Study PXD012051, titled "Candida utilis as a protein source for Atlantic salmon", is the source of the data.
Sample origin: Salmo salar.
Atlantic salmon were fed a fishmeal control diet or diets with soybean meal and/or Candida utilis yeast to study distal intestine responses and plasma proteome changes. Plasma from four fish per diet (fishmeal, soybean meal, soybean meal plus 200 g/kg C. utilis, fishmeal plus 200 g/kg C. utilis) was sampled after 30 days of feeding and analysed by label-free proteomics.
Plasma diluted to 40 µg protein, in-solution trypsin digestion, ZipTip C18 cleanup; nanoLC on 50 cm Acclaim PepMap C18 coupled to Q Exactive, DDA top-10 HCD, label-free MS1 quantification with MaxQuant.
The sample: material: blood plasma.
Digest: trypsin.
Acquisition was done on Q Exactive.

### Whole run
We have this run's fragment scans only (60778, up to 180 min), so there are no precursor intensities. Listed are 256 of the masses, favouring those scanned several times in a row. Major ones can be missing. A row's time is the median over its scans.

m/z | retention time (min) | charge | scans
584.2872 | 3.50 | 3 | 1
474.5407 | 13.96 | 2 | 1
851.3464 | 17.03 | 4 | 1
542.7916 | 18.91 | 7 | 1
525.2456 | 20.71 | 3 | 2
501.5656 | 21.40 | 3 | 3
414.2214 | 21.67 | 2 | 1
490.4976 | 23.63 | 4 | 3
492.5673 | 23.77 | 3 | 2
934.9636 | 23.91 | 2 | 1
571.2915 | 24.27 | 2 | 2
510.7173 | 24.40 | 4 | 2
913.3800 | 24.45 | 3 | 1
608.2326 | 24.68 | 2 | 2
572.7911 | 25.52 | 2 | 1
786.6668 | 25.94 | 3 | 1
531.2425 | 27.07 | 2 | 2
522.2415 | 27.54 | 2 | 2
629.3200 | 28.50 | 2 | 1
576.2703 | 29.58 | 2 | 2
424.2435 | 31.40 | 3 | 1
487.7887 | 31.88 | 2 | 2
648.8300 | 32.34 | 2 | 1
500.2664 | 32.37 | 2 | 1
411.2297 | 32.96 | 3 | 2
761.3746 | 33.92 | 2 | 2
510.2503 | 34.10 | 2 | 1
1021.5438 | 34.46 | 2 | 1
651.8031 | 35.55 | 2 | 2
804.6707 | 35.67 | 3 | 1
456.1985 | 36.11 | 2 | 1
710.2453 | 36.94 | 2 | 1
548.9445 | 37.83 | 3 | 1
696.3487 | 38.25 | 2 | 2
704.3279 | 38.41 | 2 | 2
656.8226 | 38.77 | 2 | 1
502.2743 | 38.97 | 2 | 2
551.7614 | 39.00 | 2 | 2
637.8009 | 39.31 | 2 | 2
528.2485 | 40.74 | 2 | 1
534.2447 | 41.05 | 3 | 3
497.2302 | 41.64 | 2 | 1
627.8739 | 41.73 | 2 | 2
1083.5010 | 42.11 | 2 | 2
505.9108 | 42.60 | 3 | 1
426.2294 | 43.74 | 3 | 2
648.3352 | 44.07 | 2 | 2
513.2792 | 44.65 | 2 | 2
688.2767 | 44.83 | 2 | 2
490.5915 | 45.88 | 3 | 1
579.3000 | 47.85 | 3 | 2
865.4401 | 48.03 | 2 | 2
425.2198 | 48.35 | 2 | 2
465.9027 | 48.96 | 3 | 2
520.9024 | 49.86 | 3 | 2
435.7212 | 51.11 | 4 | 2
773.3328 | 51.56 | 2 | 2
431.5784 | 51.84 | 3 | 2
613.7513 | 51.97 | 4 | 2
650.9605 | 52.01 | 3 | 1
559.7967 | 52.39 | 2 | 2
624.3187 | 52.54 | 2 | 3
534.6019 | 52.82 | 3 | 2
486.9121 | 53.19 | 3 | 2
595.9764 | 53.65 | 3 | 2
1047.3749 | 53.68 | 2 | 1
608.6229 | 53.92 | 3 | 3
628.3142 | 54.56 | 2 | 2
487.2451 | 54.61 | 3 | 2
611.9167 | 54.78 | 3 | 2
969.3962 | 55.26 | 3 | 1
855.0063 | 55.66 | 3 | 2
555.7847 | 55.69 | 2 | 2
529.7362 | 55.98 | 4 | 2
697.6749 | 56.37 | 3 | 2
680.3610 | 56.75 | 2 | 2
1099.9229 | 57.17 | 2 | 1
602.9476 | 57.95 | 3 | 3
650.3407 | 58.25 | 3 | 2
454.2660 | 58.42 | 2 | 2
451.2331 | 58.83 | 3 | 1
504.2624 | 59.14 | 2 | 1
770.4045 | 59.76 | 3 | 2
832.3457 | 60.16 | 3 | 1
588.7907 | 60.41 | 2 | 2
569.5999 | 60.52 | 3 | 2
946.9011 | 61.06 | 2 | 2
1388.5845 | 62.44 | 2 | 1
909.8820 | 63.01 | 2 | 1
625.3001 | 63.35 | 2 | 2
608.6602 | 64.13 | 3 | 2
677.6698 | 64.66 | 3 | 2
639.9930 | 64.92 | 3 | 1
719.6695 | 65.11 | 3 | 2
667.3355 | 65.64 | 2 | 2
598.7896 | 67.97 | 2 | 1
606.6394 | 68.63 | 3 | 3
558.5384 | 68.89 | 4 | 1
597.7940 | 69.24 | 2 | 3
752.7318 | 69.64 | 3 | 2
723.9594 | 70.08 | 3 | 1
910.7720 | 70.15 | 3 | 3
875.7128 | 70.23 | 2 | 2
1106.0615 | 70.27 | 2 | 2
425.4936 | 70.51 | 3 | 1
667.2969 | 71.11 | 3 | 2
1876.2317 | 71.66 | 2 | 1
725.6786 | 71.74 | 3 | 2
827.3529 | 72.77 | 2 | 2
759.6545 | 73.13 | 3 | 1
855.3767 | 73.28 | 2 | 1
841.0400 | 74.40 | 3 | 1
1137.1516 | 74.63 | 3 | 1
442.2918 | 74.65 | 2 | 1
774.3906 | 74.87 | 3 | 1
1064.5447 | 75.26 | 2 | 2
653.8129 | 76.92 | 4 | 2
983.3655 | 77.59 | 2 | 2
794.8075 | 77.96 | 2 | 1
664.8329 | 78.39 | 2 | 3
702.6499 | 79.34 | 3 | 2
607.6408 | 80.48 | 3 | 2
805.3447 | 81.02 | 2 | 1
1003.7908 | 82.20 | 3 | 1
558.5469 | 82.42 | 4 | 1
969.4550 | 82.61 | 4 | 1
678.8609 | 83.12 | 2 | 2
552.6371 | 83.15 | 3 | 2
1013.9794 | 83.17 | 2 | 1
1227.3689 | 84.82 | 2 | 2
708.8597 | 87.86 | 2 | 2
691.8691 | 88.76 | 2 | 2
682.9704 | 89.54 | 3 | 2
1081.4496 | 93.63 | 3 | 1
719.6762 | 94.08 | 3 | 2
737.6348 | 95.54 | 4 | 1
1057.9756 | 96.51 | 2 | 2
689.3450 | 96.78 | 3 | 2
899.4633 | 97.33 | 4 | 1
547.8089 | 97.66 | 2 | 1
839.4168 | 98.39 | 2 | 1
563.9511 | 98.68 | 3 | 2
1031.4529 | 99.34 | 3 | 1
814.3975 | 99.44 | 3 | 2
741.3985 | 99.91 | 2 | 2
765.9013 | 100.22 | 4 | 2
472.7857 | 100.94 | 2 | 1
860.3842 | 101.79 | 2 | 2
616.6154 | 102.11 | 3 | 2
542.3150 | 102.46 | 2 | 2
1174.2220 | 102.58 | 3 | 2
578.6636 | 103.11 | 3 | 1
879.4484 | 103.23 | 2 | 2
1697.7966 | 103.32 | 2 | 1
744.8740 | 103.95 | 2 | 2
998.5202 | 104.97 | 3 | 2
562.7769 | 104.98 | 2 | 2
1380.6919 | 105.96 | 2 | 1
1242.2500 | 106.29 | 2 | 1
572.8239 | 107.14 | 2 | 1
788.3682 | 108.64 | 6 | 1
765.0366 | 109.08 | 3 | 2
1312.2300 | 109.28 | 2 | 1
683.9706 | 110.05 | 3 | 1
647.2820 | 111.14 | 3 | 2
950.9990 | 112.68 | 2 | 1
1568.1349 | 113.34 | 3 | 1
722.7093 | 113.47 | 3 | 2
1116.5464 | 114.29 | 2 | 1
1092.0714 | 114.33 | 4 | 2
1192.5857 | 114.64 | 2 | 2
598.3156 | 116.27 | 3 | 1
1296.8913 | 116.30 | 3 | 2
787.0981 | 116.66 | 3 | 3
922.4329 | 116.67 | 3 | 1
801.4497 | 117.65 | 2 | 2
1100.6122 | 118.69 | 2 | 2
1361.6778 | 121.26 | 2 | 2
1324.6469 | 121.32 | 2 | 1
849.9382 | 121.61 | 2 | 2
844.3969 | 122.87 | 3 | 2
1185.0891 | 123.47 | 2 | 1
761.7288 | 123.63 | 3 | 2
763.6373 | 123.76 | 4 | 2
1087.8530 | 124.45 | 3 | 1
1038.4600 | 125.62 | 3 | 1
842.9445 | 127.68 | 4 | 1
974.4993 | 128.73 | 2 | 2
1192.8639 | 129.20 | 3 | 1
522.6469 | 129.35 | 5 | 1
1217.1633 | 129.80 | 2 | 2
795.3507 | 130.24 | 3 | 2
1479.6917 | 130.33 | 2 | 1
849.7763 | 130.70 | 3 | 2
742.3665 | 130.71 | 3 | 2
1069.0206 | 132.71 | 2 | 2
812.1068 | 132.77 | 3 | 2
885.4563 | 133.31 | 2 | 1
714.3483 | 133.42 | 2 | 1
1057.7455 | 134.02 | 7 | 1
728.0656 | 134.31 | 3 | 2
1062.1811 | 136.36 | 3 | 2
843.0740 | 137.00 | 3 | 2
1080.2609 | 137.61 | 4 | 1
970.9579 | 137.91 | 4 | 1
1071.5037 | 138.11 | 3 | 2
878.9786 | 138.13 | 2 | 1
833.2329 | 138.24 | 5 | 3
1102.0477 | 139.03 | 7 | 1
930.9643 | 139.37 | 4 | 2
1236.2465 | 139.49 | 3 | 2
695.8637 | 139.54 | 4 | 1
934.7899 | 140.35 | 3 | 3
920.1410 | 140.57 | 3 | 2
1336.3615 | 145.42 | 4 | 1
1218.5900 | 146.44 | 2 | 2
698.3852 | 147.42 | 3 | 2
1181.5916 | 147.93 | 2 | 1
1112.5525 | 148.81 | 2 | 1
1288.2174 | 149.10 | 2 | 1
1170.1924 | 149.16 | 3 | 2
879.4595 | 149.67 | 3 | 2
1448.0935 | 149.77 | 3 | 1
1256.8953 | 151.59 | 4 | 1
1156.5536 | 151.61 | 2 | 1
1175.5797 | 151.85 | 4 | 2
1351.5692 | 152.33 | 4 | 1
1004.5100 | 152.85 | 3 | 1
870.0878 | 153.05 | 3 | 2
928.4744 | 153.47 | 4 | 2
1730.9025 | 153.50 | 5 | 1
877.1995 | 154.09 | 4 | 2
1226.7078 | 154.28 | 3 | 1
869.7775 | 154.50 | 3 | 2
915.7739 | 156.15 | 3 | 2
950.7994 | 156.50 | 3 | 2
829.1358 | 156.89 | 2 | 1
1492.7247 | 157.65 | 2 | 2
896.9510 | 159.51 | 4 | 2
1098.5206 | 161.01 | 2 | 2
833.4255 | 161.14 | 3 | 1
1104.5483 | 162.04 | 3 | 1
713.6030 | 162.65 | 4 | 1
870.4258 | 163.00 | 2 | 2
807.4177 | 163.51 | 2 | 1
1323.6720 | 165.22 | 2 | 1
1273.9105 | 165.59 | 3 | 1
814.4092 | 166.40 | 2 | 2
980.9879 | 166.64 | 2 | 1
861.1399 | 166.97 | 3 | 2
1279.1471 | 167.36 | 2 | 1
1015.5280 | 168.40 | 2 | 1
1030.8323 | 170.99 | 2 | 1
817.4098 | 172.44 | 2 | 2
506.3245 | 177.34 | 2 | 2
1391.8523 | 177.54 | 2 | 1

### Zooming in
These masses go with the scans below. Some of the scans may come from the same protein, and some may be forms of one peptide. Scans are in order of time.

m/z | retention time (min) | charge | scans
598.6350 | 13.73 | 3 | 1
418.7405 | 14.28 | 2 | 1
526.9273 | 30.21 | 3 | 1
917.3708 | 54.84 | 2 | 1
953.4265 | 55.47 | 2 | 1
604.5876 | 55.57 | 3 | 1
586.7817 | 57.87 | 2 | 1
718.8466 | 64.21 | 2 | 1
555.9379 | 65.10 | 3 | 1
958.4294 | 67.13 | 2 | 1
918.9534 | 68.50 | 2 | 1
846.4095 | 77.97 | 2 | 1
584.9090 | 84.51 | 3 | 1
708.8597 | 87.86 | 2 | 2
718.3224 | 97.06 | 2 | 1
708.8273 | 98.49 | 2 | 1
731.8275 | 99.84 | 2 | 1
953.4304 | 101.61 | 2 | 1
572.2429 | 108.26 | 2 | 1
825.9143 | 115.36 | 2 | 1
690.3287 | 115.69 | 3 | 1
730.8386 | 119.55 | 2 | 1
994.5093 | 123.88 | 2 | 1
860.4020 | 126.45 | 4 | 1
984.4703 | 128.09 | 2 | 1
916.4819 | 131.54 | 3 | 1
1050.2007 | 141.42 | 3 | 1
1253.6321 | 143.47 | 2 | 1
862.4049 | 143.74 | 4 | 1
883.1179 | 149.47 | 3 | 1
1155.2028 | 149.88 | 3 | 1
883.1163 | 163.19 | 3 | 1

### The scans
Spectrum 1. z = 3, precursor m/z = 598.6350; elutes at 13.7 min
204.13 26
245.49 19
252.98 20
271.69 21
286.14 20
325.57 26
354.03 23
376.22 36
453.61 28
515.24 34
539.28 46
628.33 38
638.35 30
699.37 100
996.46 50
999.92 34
Top candidate: KEADAIAVDGGEVYTAGK, probability 90%
Peaks accounted for: {"y2+": 204.13, "y4+": 376.22, "y5+": 539.28, "y6+": 638.35, "y10+": 996.46, "b5+": 515.24, "b6+": 628.33, "b7+": 699.37, "AVD internal": 286.14}

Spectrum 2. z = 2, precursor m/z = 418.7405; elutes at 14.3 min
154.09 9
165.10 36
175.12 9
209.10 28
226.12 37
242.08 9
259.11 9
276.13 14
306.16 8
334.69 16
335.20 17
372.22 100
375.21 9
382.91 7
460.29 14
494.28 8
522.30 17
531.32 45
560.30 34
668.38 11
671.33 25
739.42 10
Top candidate: PAHAVVSR, probability 99%
Peaks accounted for: {"y1+": 175.12, "y4+": 460.29, "y5+": 531.32, "y6+": 668.38, "y6++": 334.69, "y7+": 739.42, "b3+": 306.16}

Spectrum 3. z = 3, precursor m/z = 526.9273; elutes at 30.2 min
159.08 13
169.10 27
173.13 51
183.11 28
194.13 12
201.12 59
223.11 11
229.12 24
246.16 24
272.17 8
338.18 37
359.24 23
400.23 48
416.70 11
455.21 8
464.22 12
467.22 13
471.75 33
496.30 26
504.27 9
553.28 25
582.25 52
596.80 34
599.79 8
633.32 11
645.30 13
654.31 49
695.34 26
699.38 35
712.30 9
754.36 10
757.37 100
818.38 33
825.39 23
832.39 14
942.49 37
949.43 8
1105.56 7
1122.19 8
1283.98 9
Top candidate: ASIDSYK[Carbamidomethyl]TC[Carbamidomethyl]HLAR, probability 90%
Peaks accounted for: {"y2+": 246.16, "y3+": 359.24, "y4+": 496.30, "y6+": 757.37, "y7+": 942.49, "y7++": 471.75, "y8+": 1105.56, "y8++": 553.28, "y9++": 596.80, "y10++": 654.31, "y12++": 754.36, "b2+": 159.08, "y10-H2O++": 645.30}

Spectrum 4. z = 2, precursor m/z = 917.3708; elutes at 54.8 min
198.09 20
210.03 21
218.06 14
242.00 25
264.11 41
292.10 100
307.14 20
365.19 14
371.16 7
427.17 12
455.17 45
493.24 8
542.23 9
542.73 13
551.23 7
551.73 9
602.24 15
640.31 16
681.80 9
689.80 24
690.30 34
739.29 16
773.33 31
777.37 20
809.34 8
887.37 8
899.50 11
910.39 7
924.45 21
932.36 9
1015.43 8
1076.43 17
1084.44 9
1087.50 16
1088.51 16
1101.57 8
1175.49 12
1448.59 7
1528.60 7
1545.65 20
Top candidate: unidentified

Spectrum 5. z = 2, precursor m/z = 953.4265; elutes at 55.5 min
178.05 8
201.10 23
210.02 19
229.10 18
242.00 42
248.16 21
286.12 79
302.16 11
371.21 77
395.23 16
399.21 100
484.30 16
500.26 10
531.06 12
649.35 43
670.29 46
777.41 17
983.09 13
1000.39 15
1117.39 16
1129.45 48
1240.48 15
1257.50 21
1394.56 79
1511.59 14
Top candidate: PMGLIHQETNDC[Carbamidomethyl]DFTK, probability 99%
Peaks accounted for: {"y2+": 248.16, "y3+": 395.23, "y5+": 670.29, "y9+": 1129.45, "y10+": 1257.50, "y11+": 1394.56, "b2+": 229.10, "b3+": 286.12, "b4+": 399.21, "b6+": 649.35, "b7+": 777.41, "y10-NH3+": 1240.48, "a2+": 201.10, "a4+": 371.21, "MGL internal": 302.16}

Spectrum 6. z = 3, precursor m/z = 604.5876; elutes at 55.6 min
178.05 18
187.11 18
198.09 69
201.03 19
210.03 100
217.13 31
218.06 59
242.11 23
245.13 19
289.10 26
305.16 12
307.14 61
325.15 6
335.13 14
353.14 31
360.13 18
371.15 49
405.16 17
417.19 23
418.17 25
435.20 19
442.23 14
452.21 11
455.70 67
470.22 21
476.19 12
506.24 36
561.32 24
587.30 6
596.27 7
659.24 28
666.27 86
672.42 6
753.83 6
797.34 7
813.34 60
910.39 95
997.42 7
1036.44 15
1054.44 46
Top candidate: GC[Carbamidomethyl]APGSEVGSPFC[Carbamidomethyl]AQC[Carbamidomethyl]K, probability 99%
Peaks accounted for: {"y2+": 307.14, "y3+": 435.20, "y4+": 506.24, "y5+": 666.27, "y6+": 813.34, "y7+": 910.39, "y7++": 455.70, "y8+": 997.42, "y9+": 1054.44, "b2+": 218.06, "b3+": 289.10, "b7+": 659.24, "y3-H2O+": 417.19, "y3-NH3+": 418.17, "y9-H2O+": 1036.44, "PF-CO internal": 217.13, "PGS internal": 242.11, "PF internal": 245.13, "C[Carbamidomethyl]AQ internal": 360.13, "PGSE internal": 371.15, "PFC[Carbamidomethyl] internal": 405.16, "PGSEV internal": 470.22, "PFC[Carbamidomethyl]A internal": 476.19}

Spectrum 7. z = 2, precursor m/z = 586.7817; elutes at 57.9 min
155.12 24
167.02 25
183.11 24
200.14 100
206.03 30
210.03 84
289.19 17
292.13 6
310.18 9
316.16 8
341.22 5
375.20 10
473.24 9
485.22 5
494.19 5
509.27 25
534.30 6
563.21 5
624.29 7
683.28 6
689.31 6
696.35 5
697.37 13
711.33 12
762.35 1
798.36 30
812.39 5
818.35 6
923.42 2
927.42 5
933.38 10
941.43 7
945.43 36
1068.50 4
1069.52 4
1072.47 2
Top candidate: NLFSSDGYAAK, probability 99%
Peaks accounted for: {"y3+": 289.19, "y5+": 509.27, "y6+": 624.29, "y7+": 711.33, "y8+": 798.36, "y9+": 945.43, "b3+": 375.20, "y9-H2O+": 927.42, "a2+": 200.14, "GYA internal": 292.13}

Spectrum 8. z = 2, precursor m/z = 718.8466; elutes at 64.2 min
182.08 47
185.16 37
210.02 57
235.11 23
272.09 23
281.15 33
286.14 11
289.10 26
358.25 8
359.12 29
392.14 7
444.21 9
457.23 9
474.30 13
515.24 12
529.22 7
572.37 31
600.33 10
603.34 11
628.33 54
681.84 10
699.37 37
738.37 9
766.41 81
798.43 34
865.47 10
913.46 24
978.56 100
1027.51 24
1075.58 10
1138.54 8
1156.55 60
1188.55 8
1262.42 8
Compared with scan 1, this peptide measures about 357.20 Da lighter. The peaks in common include that scan's b5+, b6+ and b7+. Shifted by that mass: scan 1's y5+ to 182.08 (y1+ here), y6+ to 281.15 (y2+ here).
Top candidate: KEADAIAVDGGEVY, probability 99%
Peaks accounted for: {"y1+": 182.08, "y2+": 281.15, "b4+": 444.21, "b5+": 515.24, "b6+": 628.33, "b7+": 699.37, "b8+": 798.43, "b9+": 913.46, "b9++": 457.23, "b11+": 1027.51, "b12+": 1156.55, "b12-H2O+": 1138.54, "a6+": 600.33, "AVD internal": 286.14, "DGGE internal": 359.12}

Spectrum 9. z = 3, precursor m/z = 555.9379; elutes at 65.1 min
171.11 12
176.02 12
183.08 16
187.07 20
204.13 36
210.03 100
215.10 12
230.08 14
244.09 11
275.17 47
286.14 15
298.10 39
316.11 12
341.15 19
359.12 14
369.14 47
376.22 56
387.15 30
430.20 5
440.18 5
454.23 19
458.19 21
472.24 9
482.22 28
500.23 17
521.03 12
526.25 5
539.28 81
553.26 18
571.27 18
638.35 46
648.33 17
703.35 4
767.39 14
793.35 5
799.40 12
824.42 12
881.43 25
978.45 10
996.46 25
Against scan 1, this peptide measures about 128.09 Da lighter. Shared peaks include that scan's y2+, y4+, y5+, y6+ and y10+. Moved by the same mass: scan 1's b5+ to 387.15 (b4+ here), b6+ to 500.23 (b5+ here), b7+ to 571.27 (b6+ here).
Top candidate: EADAIAVDGGEVYTAGK, probability 99%
Peaks accounted for: {"y2+": 204.13, "y3+": 275.17, "y4+": 376.22, "y5+": 539.28, "y6+": 638.35, "y7+": 767.39, "y8+": 824.42, "y9+": 881.43, "y10+": 996.46, "b3+": 316.11, "b4+": 387.15, "b5+": 500.23, "b6+": 571.27, "y10-H2O+": 978.45, "b2-H2O+": 183.08, "b3-H2O+": 298.10, "b4-H2O+": 369.14, "b5-H2O+": 482.22, "b6-H2O+": 553.26, "a5+": 472.24, "AV internal": 171.11, "AD internal": 187.07, "VD internal": 215.10, "DGG internal": 230.08, "GGE internal": 244.09, "AVD internal": 286.14, "DGGE internal": 359.12}

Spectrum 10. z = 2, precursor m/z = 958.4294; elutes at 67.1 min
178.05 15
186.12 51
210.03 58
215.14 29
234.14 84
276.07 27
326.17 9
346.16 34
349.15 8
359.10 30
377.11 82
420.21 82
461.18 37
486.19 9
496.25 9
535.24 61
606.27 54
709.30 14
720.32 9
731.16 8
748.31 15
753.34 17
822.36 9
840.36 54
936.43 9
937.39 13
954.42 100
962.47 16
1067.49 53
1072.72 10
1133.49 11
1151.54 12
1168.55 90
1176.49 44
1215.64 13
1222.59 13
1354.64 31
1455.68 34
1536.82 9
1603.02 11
Top candidate: GKC[Carbamidomethyl]DTWTINSFADGESK, probability 99%
Peaks accounted for: {"y2+": 234.14, "y4+": 420.21, "y5+": 535.24, "y6+": 606.27, "y7+": 753.34, "y8+": 840.36, "y9+": 954.42, "y10+": 1067.49, "y11+": 1168.55, "y12+": 1354.64, "y13+": 1455.68, "b2+": 186.12, "b3+": 346.16, "b4+": 461.18, "b6+": 748.31, "y8-H2O+": 822.36, "y9-NH3+": 937.39, "a6+": 720.32, "TI internal": 215.14, "C[Carbamidomethyl]D internal": 276.07, "C[Carbamidomethyl]DT-H2O internal": 359.10, "C[Carbamidomethyl]DT internal": 377.11}

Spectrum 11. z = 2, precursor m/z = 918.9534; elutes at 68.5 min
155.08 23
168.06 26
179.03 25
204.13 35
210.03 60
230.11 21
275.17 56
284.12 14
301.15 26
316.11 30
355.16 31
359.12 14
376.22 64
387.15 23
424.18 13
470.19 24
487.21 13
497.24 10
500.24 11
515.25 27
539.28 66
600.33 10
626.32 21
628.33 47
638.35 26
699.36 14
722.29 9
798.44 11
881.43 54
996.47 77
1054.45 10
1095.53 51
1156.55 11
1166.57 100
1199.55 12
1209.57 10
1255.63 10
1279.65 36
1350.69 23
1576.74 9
Compared with scan 1, the neutral mass is about 43.01 Da heavier. Recurring here: that scan's y2+, y4+, y5+, y6+ and y10+.
Top candidate: [Carbamyl]-KEADAIAVDGGEVYTAGK, probability 85% / none of these, probability 15%
Peaks accounted for: {"y2+": 204.13, "y3+": 275.17, "y4+": 376.22, "y5+": 539.28, "y6+": 638.35, "y9+": 881.43, "y10+": 996.47, "y11+": 1095.53, "y12+": 1166.57, "y13+": 1279.65, "y14+": 1350.69, "b2+": 301.15, "b4+": 487.21, "b12+": 1199.55, "b2-NH3+": 284.12, "b3-NH3+": 355.16, "b4-NH3+": 470.19, "TAG internal": 230.11, "DGGE internal": 359.12, "EADA internal": 387.15}

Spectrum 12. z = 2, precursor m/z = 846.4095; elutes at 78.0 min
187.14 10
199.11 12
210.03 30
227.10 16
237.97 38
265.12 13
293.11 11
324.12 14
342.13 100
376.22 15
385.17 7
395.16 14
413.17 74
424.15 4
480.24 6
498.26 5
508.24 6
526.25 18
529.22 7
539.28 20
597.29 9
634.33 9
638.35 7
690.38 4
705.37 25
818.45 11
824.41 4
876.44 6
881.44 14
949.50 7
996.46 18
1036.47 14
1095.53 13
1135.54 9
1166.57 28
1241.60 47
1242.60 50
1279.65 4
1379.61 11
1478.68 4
Relative to scan 9, this peptide measures about 26.01 Da heavier. Recurring here: scan 9's y4+, y5+, y6+, y8+, y9+ and y10+. Moved by the same mass: that scan's b3+ to 342.13, b4+ to 413.17, b5+ to 526.25, b6+ to 597.29.
Top candidate: [Delta:H(2)C(2)]-EADAIAVDGGEVYTAGK, probability 85% / none of these, probability 15%
Peaks accounted for: {"y4+": 376.22, "y5+": 539.28, "y6+": 638.35, "y8+": 824.41, "y9+": 881.44, "y10+": 996.46, "y11+": 1095.53, "y12+": 1166.57, "y13+": 1279.65, "b2+": 227.10, "b3+": 342.13, "b4+": 413.17, "b5+": 526.25, "b6+": 597.29, "b3-H2O+": 324.12, "b4-H2O+": 395.16, "b5-H2O+": 508.24, "a2+": 199.11, "a4+": 385.17, "a5+": 498.26, "YT internal": 265.12}

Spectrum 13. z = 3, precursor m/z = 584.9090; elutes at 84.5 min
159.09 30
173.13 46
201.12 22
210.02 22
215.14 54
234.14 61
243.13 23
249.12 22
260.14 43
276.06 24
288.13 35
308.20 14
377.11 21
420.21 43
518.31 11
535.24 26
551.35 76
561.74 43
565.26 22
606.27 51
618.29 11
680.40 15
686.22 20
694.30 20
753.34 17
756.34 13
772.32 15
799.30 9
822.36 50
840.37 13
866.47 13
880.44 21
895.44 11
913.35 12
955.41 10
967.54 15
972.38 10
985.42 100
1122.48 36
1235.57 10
Top candidate: no peptide assigned

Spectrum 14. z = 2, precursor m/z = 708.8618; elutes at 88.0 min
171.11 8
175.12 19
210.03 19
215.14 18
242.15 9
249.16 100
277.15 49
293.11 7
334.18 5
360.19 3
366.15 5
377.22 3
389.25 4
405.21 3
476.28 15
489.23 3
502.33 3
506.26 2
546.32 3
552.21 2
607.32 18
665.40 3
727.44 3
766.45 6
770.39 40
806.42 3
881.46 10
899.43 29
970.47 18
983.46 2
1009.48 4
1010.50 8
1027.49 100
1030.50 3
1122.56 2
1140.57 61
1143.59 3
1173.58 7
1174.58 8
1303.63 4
Top candidate: LYLGAEYMSTIR, probability 99%
Peaks accounted for: {"y1+": 175.12, "y3+": 389.25, "y4+": 476.28, "y5+": 607.32, "y6+": 770.39, "y7+": 899.43, "y8+": 970.47, "y9+": 1027.49, "y10+": 1140.57, "y11+": 1303.63, "b2+": 277.15, "y9-H2O+": 1009.48, "y10-H2O+": 1122.56, "a2+": 249.16, "LG internal": 171.11, "TI internal": 215.14, "LGA internal": 242.15, "EY internal": 293.11, "YLG internal": 334.18, "YLGA internal": 405.21}

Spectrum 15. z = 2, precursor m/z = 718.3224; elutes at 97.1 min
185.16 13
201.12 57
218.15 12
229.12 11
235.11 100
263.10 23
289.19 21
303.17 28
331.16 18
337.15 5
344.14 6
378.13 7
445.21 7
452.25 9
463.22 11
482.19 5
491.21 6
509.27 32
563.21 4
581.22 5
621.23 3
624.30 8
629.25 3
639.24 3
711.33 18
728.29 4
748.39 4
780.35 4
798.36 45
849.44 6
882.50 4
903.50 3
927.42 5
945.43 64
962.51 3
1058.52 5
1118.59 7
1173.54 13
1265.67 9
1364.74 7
Compared with scan 7, the neutral mass is about 263.08 Da heavier. The peaks in common include scan 7's y3+, y5+, y6+, y7+, y8+ and y9+.
Top candidate: DFN[Deamidated]LFSSDGYAAK, probability 99%
Peaks accounted for: {"y2+": 218.15, "y3+": 289.19, "y4+": 452.25, "y5+": 509.27, "y6+": 624.30, "y7+": 711.33, "y8+": 798.36, "y9+": 945.43, "y10+": 1058.52, "y11+": 1173.54, "b2+": 263.10, "b3+": 378.13, "b4+": 491.21, "y2-NH3+": 201.12, "y8-H2O+": 780.35, "y9-H2O+": 927.42, "a2+": 235.11, "a4+": 463.22, "N[Deamidated]L internal": 229.12}

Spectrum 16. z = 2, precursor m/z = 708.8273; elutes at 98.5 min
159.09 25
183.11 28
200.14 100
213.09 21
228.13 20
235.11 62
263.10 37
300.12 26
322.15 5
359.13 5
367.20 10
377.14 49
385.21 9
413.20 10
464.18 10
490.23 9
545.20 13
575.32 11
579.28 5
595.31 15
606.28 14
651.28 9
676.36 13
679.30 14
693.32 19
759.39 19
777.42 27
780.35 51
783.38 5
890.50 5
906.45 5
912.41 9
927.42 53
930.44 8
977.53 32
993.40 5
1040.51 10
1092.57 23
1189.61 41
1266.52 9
Top candidate: DFNLFSSD[Dehydrated]GYAAK, probability 55% / none of these, probability 45%
Peaks accounted for: {"y7+": 693.32, "y8+": 780.35, "y9+": 927.42, "y10+": 1040.51, "b2+": 263.10, "b3+": 377.14, "b4+": 490.23, "y2-H2O+": 200.14, "b3-H2O+": 359.13, "a2+": 235.11}

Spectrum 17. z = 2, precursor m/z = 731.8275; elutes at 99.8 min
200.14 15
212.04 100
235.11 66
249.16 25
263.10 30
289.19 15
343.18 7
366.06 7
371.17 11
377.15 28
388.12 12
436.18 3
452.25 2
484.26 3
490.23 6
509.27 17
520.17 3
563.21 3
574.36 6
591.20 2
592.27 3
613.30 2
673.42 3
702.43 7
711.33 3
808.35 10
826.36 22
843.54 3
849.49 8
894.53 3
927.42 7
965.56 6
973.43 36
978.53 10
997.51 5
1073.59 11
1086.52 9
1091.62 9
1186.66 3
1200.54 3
Against scan 15, this peptide measures about 27.01 Da heavier. Recurring here: that scan's b2+, y3+, y4+, y5+ and y7+. Shifted by that mass: that scan's y11+ to 1200.54.
Top candidate: DFNLFS[Formyl]SDGYAAK, probability 85% / none of these, probability 15%
Peaks accounted for: {"y3+": 289.19, "y4+": 452.25, "y5+": 509.27, "y7+": 711.33, "y8+": 826.36, "y9+": 973.43, "y10+": 1086.52, "y11+": 1200.54, "b2+": 263.10, "b3+": 377.15, "b4+": 490.23, "y2-H2O+": 200.14, "y8-H2O+": 808.35, "y11-NH3++": 592.27, "a2+": 235.11}

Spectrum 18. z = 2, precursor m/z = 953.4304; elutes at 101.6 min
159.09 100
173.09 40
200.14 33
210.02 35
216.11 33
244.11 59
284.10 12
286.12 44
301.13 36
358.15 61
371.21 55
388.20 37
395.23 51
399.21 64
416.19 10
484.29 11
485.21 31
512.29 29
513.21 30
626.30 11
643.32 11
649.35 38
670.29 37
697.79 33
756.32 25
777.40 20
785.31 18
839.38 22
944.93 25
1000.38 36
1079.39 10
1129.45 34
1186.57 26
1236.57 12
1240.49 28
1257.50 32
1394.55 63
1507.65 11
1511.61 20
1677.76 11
Same precursor as scan 5, but 46 min later. Shared peaks include scan 5's b4+, b6+, b7+, y3+, y5+, y9+, y10+ and y11+.
Top candidate: PMGLIHQETNDC[Carbamidomethyl]DFTK, probability 99%
Peaks accounted for: {"y3+": 395.23, "y5+": 670.29, "y6+": 785.31, "y9+": 1129.45, "y10+": 1257.50, "y11+": 1394.55, "y11++": 697.79, "y12+": 1507.65, "y14+": 1677.76, "y14++": 839.38, "b3+": 286.12, "b4+": 399.21, "b5+": 512.29, "b6+": 649.35, "b7+": 777.40, "b11+": 1236.57, "b13+": 1511.61, "b13++": 756.32, "y10-NH3+": 1240.49, "a4+": 371.21, "a5+": 484.29}

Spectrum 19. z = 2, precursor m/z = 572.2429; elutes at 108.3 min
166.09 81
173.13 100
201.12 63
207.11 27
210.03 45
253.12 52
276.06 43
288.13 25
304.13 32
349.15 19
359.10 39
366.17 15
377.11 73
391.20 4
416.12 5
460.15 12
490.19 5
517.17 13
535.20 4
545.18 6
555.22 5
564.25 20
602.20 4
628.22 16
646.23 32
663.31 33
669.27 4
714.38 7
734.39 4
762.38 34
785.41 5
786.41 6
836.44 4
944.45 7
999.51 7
Top candidate: C[Carbamidomethyl]DTWTINSF, probability 98%
Peaks accounted for: {"y1+": 166.09, "y2+": 253.12, "b2+": 276.06, "b3+": 377.11, "y3-H2O+": 349.15, "b3-H2O+": 359.10, "b4-H2O+": 545.18, "b5-H2O+": 646.23, "TW internal": 288.13}

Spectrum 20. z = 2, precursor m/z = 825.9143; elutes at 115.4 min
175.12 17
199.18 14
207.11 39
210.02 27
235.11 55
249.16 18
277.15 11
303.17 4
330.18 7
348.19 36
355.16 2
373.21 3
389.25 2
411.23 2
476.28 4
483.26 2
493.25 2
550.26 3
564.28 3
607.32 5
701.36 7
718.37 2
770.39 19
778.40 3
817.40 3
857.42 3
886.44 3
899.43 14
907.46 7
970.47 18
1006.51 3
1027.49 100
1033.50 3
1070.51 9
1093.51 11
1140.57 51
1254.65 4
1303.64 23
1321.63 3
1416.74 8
Against scan 14, the neutral mass is about 234.11 Da heavier. The peaks in common include that scan's y4+, y5+, y6+, y7+, y8+, y9+, y10+ and y11+.
Top candidate: SFLYLGAEYMSTIR, probability 99%
Peaks accounted for: {"y1+": 175.12, "y3+": 389.25, "y4+": 476.28, "y5+": 607.32, "y6+": 770.39, "y7+": 899.43, "y8+": 970.47, "y9+": 1027.49, "y10+": 1140.57, "y11+": 1303.64, "b2+": 235.11, "b3+": 348.19, "b3-H2O+": 330.18, "b4-H2O+": 493.25, "a2+": 207.11, "precursor-NH3++": 817.40, "LY-CO internal": 249.16, "LY internal": 277.15}

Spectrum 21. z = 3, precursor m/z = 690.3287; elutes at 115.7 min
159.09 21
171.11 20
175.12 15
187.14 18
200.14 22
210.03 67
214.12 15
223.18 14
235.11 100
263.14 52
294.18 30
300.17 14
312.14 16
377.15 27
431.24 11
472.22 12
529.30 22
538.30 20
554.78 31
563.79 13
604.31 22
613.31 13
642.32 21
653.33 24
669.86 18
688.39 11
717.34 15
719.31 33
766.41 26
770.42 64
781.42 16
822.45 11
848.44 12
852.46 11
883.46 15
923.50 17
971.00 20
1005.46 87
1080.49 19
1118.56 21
Top candidate: DFNLFSSDGYAAKN[Deamidated]LMFK, probability 90%
Peaks accounted for: {"y2+": 294.18, "y4+": 538.30, "y5+": 653.33, "y6+": 781.42, "y7+": 852.46, "y8+": 923.50, "b3+": 377.15, "y10-NH3++": 563.79, "b4-H2O+": 472.22, "a2+": 235.11}

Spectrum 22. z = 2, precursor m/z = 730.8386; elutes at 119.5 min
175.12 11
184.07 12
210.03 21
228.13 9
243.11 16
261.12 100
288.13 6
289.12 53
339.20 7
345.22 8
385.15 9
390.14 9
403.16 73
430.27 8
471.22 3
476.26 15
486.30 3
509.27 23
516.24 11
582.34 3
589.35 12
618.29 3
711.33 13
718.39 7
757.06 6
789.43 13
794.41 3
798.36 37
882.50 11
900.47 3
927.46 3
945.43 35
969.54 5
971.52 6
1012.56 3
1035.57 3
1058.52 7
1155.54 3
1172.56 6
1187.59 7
Relative to scan 15, this peptide measures about 25.03 Da heavier. The peaks in common include that scan's y5+, y7+, y8+, y9+ and y10+. Shifted by that mass: that scan's b3+ to 403.16, b4+ to 516.24.
Top candidate: [Delta:H(2)C(2)]-DFNLFSSDGYAAK, probability 80% / none of these, probability 20%
Peaks accounted for: {"y5+": 509.27, "y7+": 711.33, "y8+": 798.36, "y9+": 945.43, "y10+": 1058.52, "y11+": 1172.56, "b2+": 289.12, "b3+": 403.16, "b4+": 516.24, "y11-NH3+": 1155.54, "b3-H2O+": 385.15, "a2+": 261.12, "NL internal": 228.13}

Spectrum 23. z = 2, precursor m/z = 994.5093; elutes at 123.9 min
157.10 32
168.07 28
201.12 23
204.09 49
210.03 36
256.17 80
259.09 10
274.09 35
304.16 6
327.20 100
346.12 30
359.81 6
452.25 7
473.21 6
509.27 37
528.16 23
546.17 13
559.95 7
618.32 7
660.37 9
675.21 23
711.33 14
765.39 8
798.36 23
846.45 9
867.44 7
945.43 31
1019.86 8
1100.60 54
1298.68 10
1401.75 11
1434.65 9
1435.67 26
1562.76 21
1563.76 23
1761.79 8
Compared with scan 7, the neutral mass is about 815.46 Da heavier. The peaks in common include scan 7's y5+, y7+, y8+ and y9+.
Top candidate: [Carbamyl]-LVAVKDFNLFSSDGYAAK, probability 85% / none of these, probability 15%
Peaks accounted for: {"y4+": 452.25, "y5+": 509.27, "y7+": 711.33, "y8+": 798.36, "y9+": 945.43, "y9++": 473.21, "y13+": 1434.65, "y14+": 1562.76, "b1+": 157.10, "b2+": 256.17, "b3+": 327.20, "y2-NH3+": 201.12, "y14+ isotope": 1563.76}

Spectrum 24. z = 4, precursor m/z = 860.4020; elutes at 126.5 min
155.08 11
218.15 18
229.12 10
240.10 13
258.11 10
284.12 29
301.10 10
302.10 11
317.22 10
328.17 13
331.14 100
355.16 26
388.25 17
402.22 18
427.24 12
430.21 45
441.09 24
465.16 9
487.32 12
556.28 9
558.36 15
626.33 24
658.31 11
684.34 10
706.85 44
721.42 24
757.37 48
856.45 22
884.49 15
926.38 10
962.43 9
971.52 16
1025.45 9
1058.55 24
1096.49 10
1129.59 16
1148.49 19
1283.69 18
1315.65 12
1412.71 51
Top candidate: C[Carbamidomethyl]GLVPVM[Oxidation]VEQYDADLC[Carbamidomethyl]SAPGEASSYYAVAVAK at M+2, probability 75% / C[Carbamidomethyl]GLVPVMVEQYDADLC[Carbamidomethyl]SAP[Oxidation]GEASSYYAVAVAK at M+2, probability 10%
These differ only in where the modification sits.
Peaks accounted for, assuming the first: {"y2+": 218.15, "y3+": 317.22, "y4+": 388.25, "y5+": 487.32, "y6+": 558.36, "y7+": 721.42, "y8+": 884.49, "y9+": 971.52, "y10+": 1058.55, "y11+": 1129.59, "y13+": 1315.65, "y14+": 1412.71, "y14++": 706.85, "b3+": 331.14, "b4+": 430.21, "b6+": 626.33, "a4+": 402.22, "PG internal": 155.08, "VE internal": 229.12, "EQ-H2O internal": 240.10, "EQ internal": 258.11, "PGE internal": 284.12, "DAD internal": 302.10, "APGE internal": 355.16, "YDAD internal": 465.16}

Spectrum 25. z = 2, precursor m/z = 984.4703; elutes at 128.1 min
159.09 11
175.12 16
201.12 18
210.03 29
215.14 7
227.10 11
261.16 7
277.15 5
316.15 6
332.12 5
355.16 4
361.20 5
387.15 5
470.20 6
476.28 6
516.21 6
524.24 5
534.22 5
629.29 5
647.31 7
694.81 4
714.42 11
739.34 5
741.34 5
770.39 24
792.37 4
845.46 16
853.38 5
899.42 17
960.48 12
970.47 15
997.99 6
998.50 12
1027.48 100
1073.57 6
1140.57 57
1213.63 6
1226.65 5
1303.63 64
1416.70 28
Relative to scan 20, the neutral mass is about 317.11 Da heavier. Shared peaks include scan 20's y1+, y4+, y6+, y7+, y8+, y9+, y10+ and y11+.
Top candidate: TTDSFLYLGAEYMSTIR, probability 99%
Peaks accounted for: {"y1+": 175.12, "y4+": 476.28, "y6+": 770.39, "y7+": 899.42, "y8+": 970.47, "y9+": 1027.48, "y10+": 1140.57, "y11+": 1303.63, "y12+": 1416.70, "b9+": 998.50, "b4-H2O+": 387.15, "b5-H2O+": 534.22, "b6-H2O+": 647.31, "TI internal": 215.14, "FL internal": 261.16, "LY internal": 277.15}

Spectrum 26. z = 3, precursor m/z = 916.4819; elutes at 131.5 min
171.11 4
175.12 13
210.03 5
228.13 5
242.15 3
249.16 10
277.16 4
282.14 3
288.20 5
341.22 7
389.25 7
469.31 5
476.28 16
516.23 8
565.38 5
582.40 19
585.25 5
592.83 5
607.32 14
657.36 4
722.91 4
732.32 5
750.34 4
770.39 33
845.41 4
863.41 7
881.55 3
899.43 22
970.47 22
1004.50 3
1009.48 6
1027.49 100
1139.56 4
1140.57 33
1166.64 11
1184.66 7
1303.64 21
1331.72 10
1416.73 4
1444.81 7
Against scan 25, this peptide measures about 779.50 Da heavier. Recurring here: that scan's y1+, y4+, y6+, y7+, y8+, y9+, y10+ and y11+.
Top candidate: KLVQLPTTTDSFLYLGAEYMSTIR, probability 99%
Peaks accounted for: {"y1+": 175.12, "y2+": 288.20, "y3+": 389.25, "y4+": 476.28, "y5+": 607.32, "y6+": 770.39, "y7+": 899.43, "y8+": 970.47, "y9+": 1027.49, "y10+": 1140.57, "y11+": 1303.64, "b4+": 469.31, "b5+": 582.40, "b8+": 881.55, "b11+": 1184.66, "b11++": 592.83, "b12+": 1331.72, "b13+": 1444.81, "b13++": 722.91, "y9-H2O+": 1009.48, "b5-NH3+": 565.38, "b11-H2O+": 1166.64, "b12-H2O++": 657.36, "LG internal": 171.11, "VQ internal": 228.13, "QL internal": 242.15, "LY-CO internal": 249.16, "LY internal": 277.16, "LVQ internal": 341.22, "PTTTD internal": 516.23}

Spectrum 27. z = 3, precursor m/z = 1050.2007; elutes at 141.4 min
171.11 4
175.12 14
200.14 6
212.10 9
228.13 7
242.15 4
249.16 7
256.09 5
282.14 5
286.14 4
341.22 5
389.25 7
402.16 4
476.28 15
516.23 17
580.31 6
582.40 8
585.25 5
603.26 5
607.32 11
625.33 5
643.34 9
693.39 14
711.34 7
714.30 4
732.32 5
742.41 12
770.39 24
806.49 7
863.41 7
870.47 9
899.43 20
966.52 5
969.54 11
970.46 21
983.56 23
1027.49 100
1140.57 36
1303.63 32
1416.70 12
Compared with scan 26, this peptide measures about 401.16 Da heavier. Recurring here: scan 26's y4+, y5+, y6+, y7+, y8+, y9+, y10+ and y11+. Moved by the same mass: scan 26's b4+ to 870.47 (b8+ here), b5+ to 983.56 (b9+ here).
Top candidate: DSAQKLVQLPTTTDSFLYLGAEYMSTIR, probability 99%
Peaks accounted for: {"y1+": 175.12, "y3+": 389.25, "y4+": 476.28, "y5+": 607.32, "y6+": 770.39, "y7+": 899.43, "y8+": 970.46, "y9+": 1027.49, "y10+": 1140.57, "y11+": 1303.63, "b4+": 402.16, "b6+": 643.34, "b7+": 742.41, "b8+": 870.47, "b9+": 983.56, "b3-H2O+": 256.09, "b6-H2O+": 625.33, "b9-NH3+": 966.52, "LG internal": 171.11, "VQ-CO internal": 200.14, "VQ internal": 228.13, "QL internal": 242.15, "LVQ internal": 341.22, "PTTTD internal": 516.23, "PTTTDS internal": 603.26}

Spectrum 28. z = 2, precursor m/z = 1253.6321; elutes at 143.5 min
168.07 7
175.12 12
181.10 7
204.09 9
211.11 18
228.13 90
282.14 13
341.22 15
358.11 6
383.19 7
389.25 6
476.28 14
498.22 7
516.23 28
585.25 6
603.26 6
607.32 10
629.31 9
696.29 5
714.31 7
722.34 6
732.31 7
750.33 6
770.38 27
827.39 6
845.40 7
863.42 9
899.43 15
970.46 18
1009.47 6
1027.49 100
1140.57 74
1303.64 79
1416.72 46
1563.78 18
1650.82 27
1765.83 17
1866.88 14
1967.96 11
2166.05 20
Compared with scan 26, the neutral mass is about 241.17 Da lighter. Shared peaks include scan 26's y4+, y5+, y6+, y7+, y8+, y9+, y10+ and y11+. Shifted by that mass: scan 26's b4+ to 228.13 (b2+ here), b5+ to 341.22 (b3+ here).
Top candidate: VQLPTTTDSFLYLGAEYMSTIR, probability 99%
Peaks accounted for: {"y1+": 175.12, "y3+": 389.25, "y4+": 476.28, "y5+": 607.32, "y6+": 770.38, "y7+": 899.43, "y8+": 970.46, "y9+": 1027.49, "y10+": 1140.57, "y11+": 1303.64, "y12+": 1416.72, "y13+": 1563.78, "y14+": 1650.82, "y15+": 1765.83, "y16+": 1866.88, "y19+": 2166.05, "b2+": 228.13, "b3+": 341.22, "y9-H2O+": 1009.47, "b2-NH3+": 211.11, "PTTTD internal": 516.23, "PTTTDS internal": 603.26}

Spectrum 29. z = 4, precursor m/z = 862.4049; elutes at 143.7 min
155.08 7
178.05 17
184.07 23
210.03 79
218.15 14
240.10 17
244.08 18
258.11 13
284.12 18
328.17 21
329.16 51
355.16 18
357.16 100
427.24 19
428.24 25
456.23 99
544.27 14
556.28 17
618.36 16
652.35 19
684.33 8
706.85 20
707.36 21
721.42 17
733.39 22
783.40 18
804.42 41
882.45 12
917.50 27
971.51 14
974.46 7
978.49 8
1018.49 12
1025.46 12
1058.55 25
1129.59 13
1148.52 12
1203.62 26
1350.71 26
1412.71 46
Top candidate: [Delta:H(2)C(2)]-C[Carbamidomethyl]GLVPVMVEQYDADLC[Carbamidomethyl]SAPGEASSYYAVAVAK, probability 40% / none of these, probability 60%
Peaks accounted for: {"y2+": 218.15, "y7+": 721.42, "y9+": 971.51, "y10+": 1058.55, "y11+": 1129.59, "y14+": 1412.71, "y14++": 706.85, "b2+": 244.08, "b3+": 357.16, "b4+": 456.23, "b6+": 652.35, "b7+": 783.40, "b8+": 882.45, "a3+": 329.16, "a4+": 428.24, "PG internal": 155.08, "EQ-H2O internal": 240.10, "EQ internal": 258.11, "PGE internal": 284.12, "PVM internal": 328.17, "APGE internal": 355.16, "VPVM internal": 427.24, "PVMVE internal": 556.28, "PVMVEQ internal": 684.33, "y14++ isotope": 707.36}

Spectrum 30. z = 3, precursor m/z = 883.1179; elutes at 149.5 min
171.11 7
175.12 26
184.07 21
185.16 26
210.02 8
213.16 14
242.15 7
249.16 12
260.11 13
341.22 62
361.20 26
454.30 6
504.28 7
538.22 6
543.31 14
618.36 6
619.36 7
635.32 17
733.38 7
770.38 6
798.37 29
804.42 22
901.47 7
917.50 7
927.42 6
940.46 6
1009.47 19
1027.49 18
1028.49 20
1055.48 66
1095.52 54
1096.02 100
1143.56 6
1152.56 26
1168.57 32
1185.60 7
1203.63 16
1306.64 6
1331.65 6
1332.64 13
Top candidate: LVQLPTTTDSFLYLGAEYMS[Formyl]TIR, probability 75% / LVQLPTTTDSFLYLGAEYMST[Formyl]IR, probability 10%
These differ only in where the modification sits.
Peaks accounted for, assuming the first: {"y1+": 175.12, "y4+": 504.28, "y5+": 635.32, "y6+": 798.37, "y7+": 927.42, "y9+": 1055.48, "y10+": 1168.57, "b2+": 213.16, "b3+": 341.22, "b4+": 454.30, "b11+": 1203.63, "b11-H2O+": 1185.60, "a2+": 185.16, "LG internal": 171.11, "QL internal": 242.15}

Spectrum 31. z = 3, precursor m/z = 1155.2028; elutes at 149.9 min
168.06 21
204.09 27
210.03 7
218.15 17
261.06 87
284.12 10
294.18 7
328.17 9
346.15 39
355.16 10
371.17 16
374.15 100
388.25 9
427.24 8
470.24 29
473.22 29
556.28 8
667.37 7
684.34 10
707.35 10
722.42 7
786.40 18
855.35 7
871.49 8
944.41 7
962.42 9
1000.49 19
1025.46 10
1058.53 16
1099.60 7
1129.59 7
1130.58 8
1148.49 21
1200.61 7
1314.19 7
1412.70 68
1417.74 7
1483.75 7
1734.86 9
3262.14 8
Top candidate: [Carbamyl]-C[Carbamidomethyl]GLVPVMVEQYDADLC[Carbamidomethyl]SAPGEASSYYAVAVAK, probability 40% / none of these, probability 60%
Peaks accounted for: {"y2+": 218.15, "y4+": 388.25, "y11+": 1129.59, "y14+": 1412.70, "b2+": 261.06, "b3+": 374.15, "b4+": 473.22, "a3+": 346.15, "PGE internal": 284.12, "PVM internal": 328.17, "APGE internal": 355.16, "VPVM internal": 427.24, "PVMVE internal": 556.28, "PVMVEQ internal": 684.34, "y11+ isotope": 1130.58}

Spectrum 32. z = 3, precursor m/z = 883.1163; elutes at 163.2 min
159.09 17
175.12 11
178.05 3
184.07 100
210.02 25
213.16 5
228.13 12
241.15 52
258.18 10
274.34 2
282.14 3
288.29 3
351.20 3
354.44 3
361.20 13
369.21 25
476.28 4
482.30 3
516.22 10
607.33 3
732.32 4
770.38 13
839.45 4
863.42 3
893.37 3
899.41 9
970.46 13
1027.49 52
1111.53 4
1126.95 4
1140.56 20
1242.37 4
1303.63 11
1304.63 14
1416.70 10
Relative to scan 26, the neutral mass is about 100.10 Da lighter. The peaks in common include scan 26's y4+, y5+, y6+, y7+, y8+, y9+, y10+ and y11+. Moved by the same mass: that scan's b4+ to 369.21 (b3+ here), b5+ to 482.30 (b4+ here).
Top candidate: [Formyl]-LVQLPTTTDSFLYLGAEYMSTIR, probability 70% / none of these, probability 30%
Peaks accounted for: {"y1+": 175.12, "y4+": 476.28, "y5+": 607.33, "y6+": 770.38, "y7+": 899.41, "y8+": 970.46, "y9+": 1027.49, "y10+": 1140.56, "y11+": 1303.63, "y12+": 1416.70, "b2+": 241.15, "b3+": 369.21, "b4+": 482.30, "b3-H2O+": 351.20, "a2+": 213.16, "VQ internal": 228.13, "y11+ isotope": 1304.63}

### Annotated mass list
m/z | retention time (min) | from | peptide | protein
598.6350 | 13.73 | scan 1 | KEADAIAVDGGEVYTAGK | tf1 (or a close relative)
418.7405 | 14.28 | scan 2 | PAHAVVSR | tf1 (or a close relative)
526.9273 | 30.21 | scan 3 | ASIDSYK[Carbamidomethyl]TC[Carbamidomethyl]HLAR | tf1 (or a close relative)
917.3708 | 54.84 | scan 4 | no label | -
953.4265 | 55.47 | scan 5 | PMGLIHQETNDC[Carbamidomethyl]DFTK | tf1 (or a close relative)
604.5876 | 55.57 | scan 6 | GC[Carbamidomethyl]APGSEVGSPFC[Carbamidomethyl]AQC[Carbamidomethyl]K | tf1 (or a close relative)
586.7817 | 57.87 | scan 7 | NLFSSDGYAAK | tf1 (or a close relative)
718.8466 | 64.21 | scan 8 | KEADAIAVDGGEVY | tf1 (or a close relative)
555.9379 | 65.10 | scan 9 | EADAIAVDGGEVYTAGK | tf1 (or a close relative)
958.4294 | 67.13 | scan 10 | GKC[Carbamidomethyl]DTWTINSFADGESK | tf1 (or a close relative)
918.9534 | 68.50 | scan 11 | [Carbamyl]-KEADAIAVDGGEVYTAGK | tf1 (or a close relative)
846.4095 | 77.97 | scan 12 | [Delta:H(2)C(2)]-EADAIAVDGGEVYTAGK | tf1 (or a close relative)
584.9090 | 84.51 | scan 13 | no label | -
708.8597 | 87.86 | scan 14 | LYLGAEYMSTIR | tf1 (or a close relative)
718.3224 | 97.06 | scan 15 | DFN[Deamidated]LFSSDGYAAK | tf1 (or a close relative)
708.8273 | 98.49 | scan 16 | DFNLFSSD[Dehydrated]GYAAK (uncertain) | tf1 (or a close relative), if the peptide is right
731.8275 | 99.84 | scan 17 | DFNLFS[Formyl]SDGYAAK | tf1 (or a close relative)
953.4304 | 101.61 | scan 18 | PMGLIHQETNDC[Carbamidomethyl]DFTK | tf1 (or a close relative)
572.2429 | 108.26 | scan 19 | C[Carbamidomethyl]DTWTINSF | tf1 (or a close relative)
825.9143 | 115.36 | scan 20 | SFLYLGAEYMSTIR | tf1 (or a close relative)
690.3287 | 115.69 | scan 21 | DFNLFSSDGYAAKN[Deamidated]LMFK | tf1 (or a close relative)
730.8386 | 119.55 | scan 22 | [Delta:H(2)C(2)]-DFNLFSSDGYAAK (uncertain) | tf1 (or a close relative), if the peptide is right
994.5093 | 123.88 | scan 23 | [Carbamyl]-LVAVKDFNLFSSDGYAAK | tf1 (or a close relative)
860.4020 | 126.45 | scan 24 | C[Carbamidomethyl]GLVPVM[Oxidation]VEQYDADLC[Carbamidomethyl]SAPGEASSYYAVAVAK at M+2 (site uncertain) | tf1 (or a close relative)
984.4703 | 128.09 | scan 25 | TTDSFLYLGAEYMSTIR | tf1 (or a close relative)
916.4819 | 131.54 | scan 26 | KLVQLPTTTDSFLYLGAEYMSTIR | tf1 (or a close relative)
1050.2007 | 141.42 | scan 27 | DSAQKLVQLPTTTDSFLYLGAEYMSTIR | tf1 (or a close relative)
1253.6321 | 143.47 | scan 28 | VQLPTTTDSFLYLGAEYMSTIR | tf1 (or a close relative)
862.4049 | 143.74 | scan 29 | [Delta:H(2)C(2)]-C[Carbamidomethyl]GLVPVMVEQYDADLC[Carbamidomethyl]SAPGEASSYYAVAVAK (only a guess) | tf1 (or a close relative), if the peptide is right
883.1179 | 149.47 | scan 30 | LVQLPTTTDSFLYLGAEYMS[Formyl]TIR (site uncertain) | tf1 (or a close relative)
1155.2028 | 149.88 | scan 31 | [Carbamyl]-C[Carbamidomethyl]GLVPVMVEQYDADLC[Carbamidomethyl]SAPGEASSYYAVAVAK (only a guess) | tf1 (or a close relative), if the peptide is right
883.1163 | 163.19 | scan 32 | [Formyl]-LVQLPTTTDSFLYLGAEYMSTIR (uncertain) | tf1 (or a close relative), if the peptide is right

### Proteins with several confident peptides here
- Scans 1, 2, 3, 5, 6, 7, 8, 9, 10, 11, 12, 14, 15, 17, 18, 19, 20, 21, 23, 24, 25, 26, 27, 28 and 30: 21 peptides of Serotransferrin-1 (tf1, P80426). These scans cover residues 241-253, 255-262, 275-325, 351-367, 386-435, 464-479 and 484-500 of its 690 residues. Each could also come from a close relative. Scans 16, 22, 29, 31 and 32 may belong here too.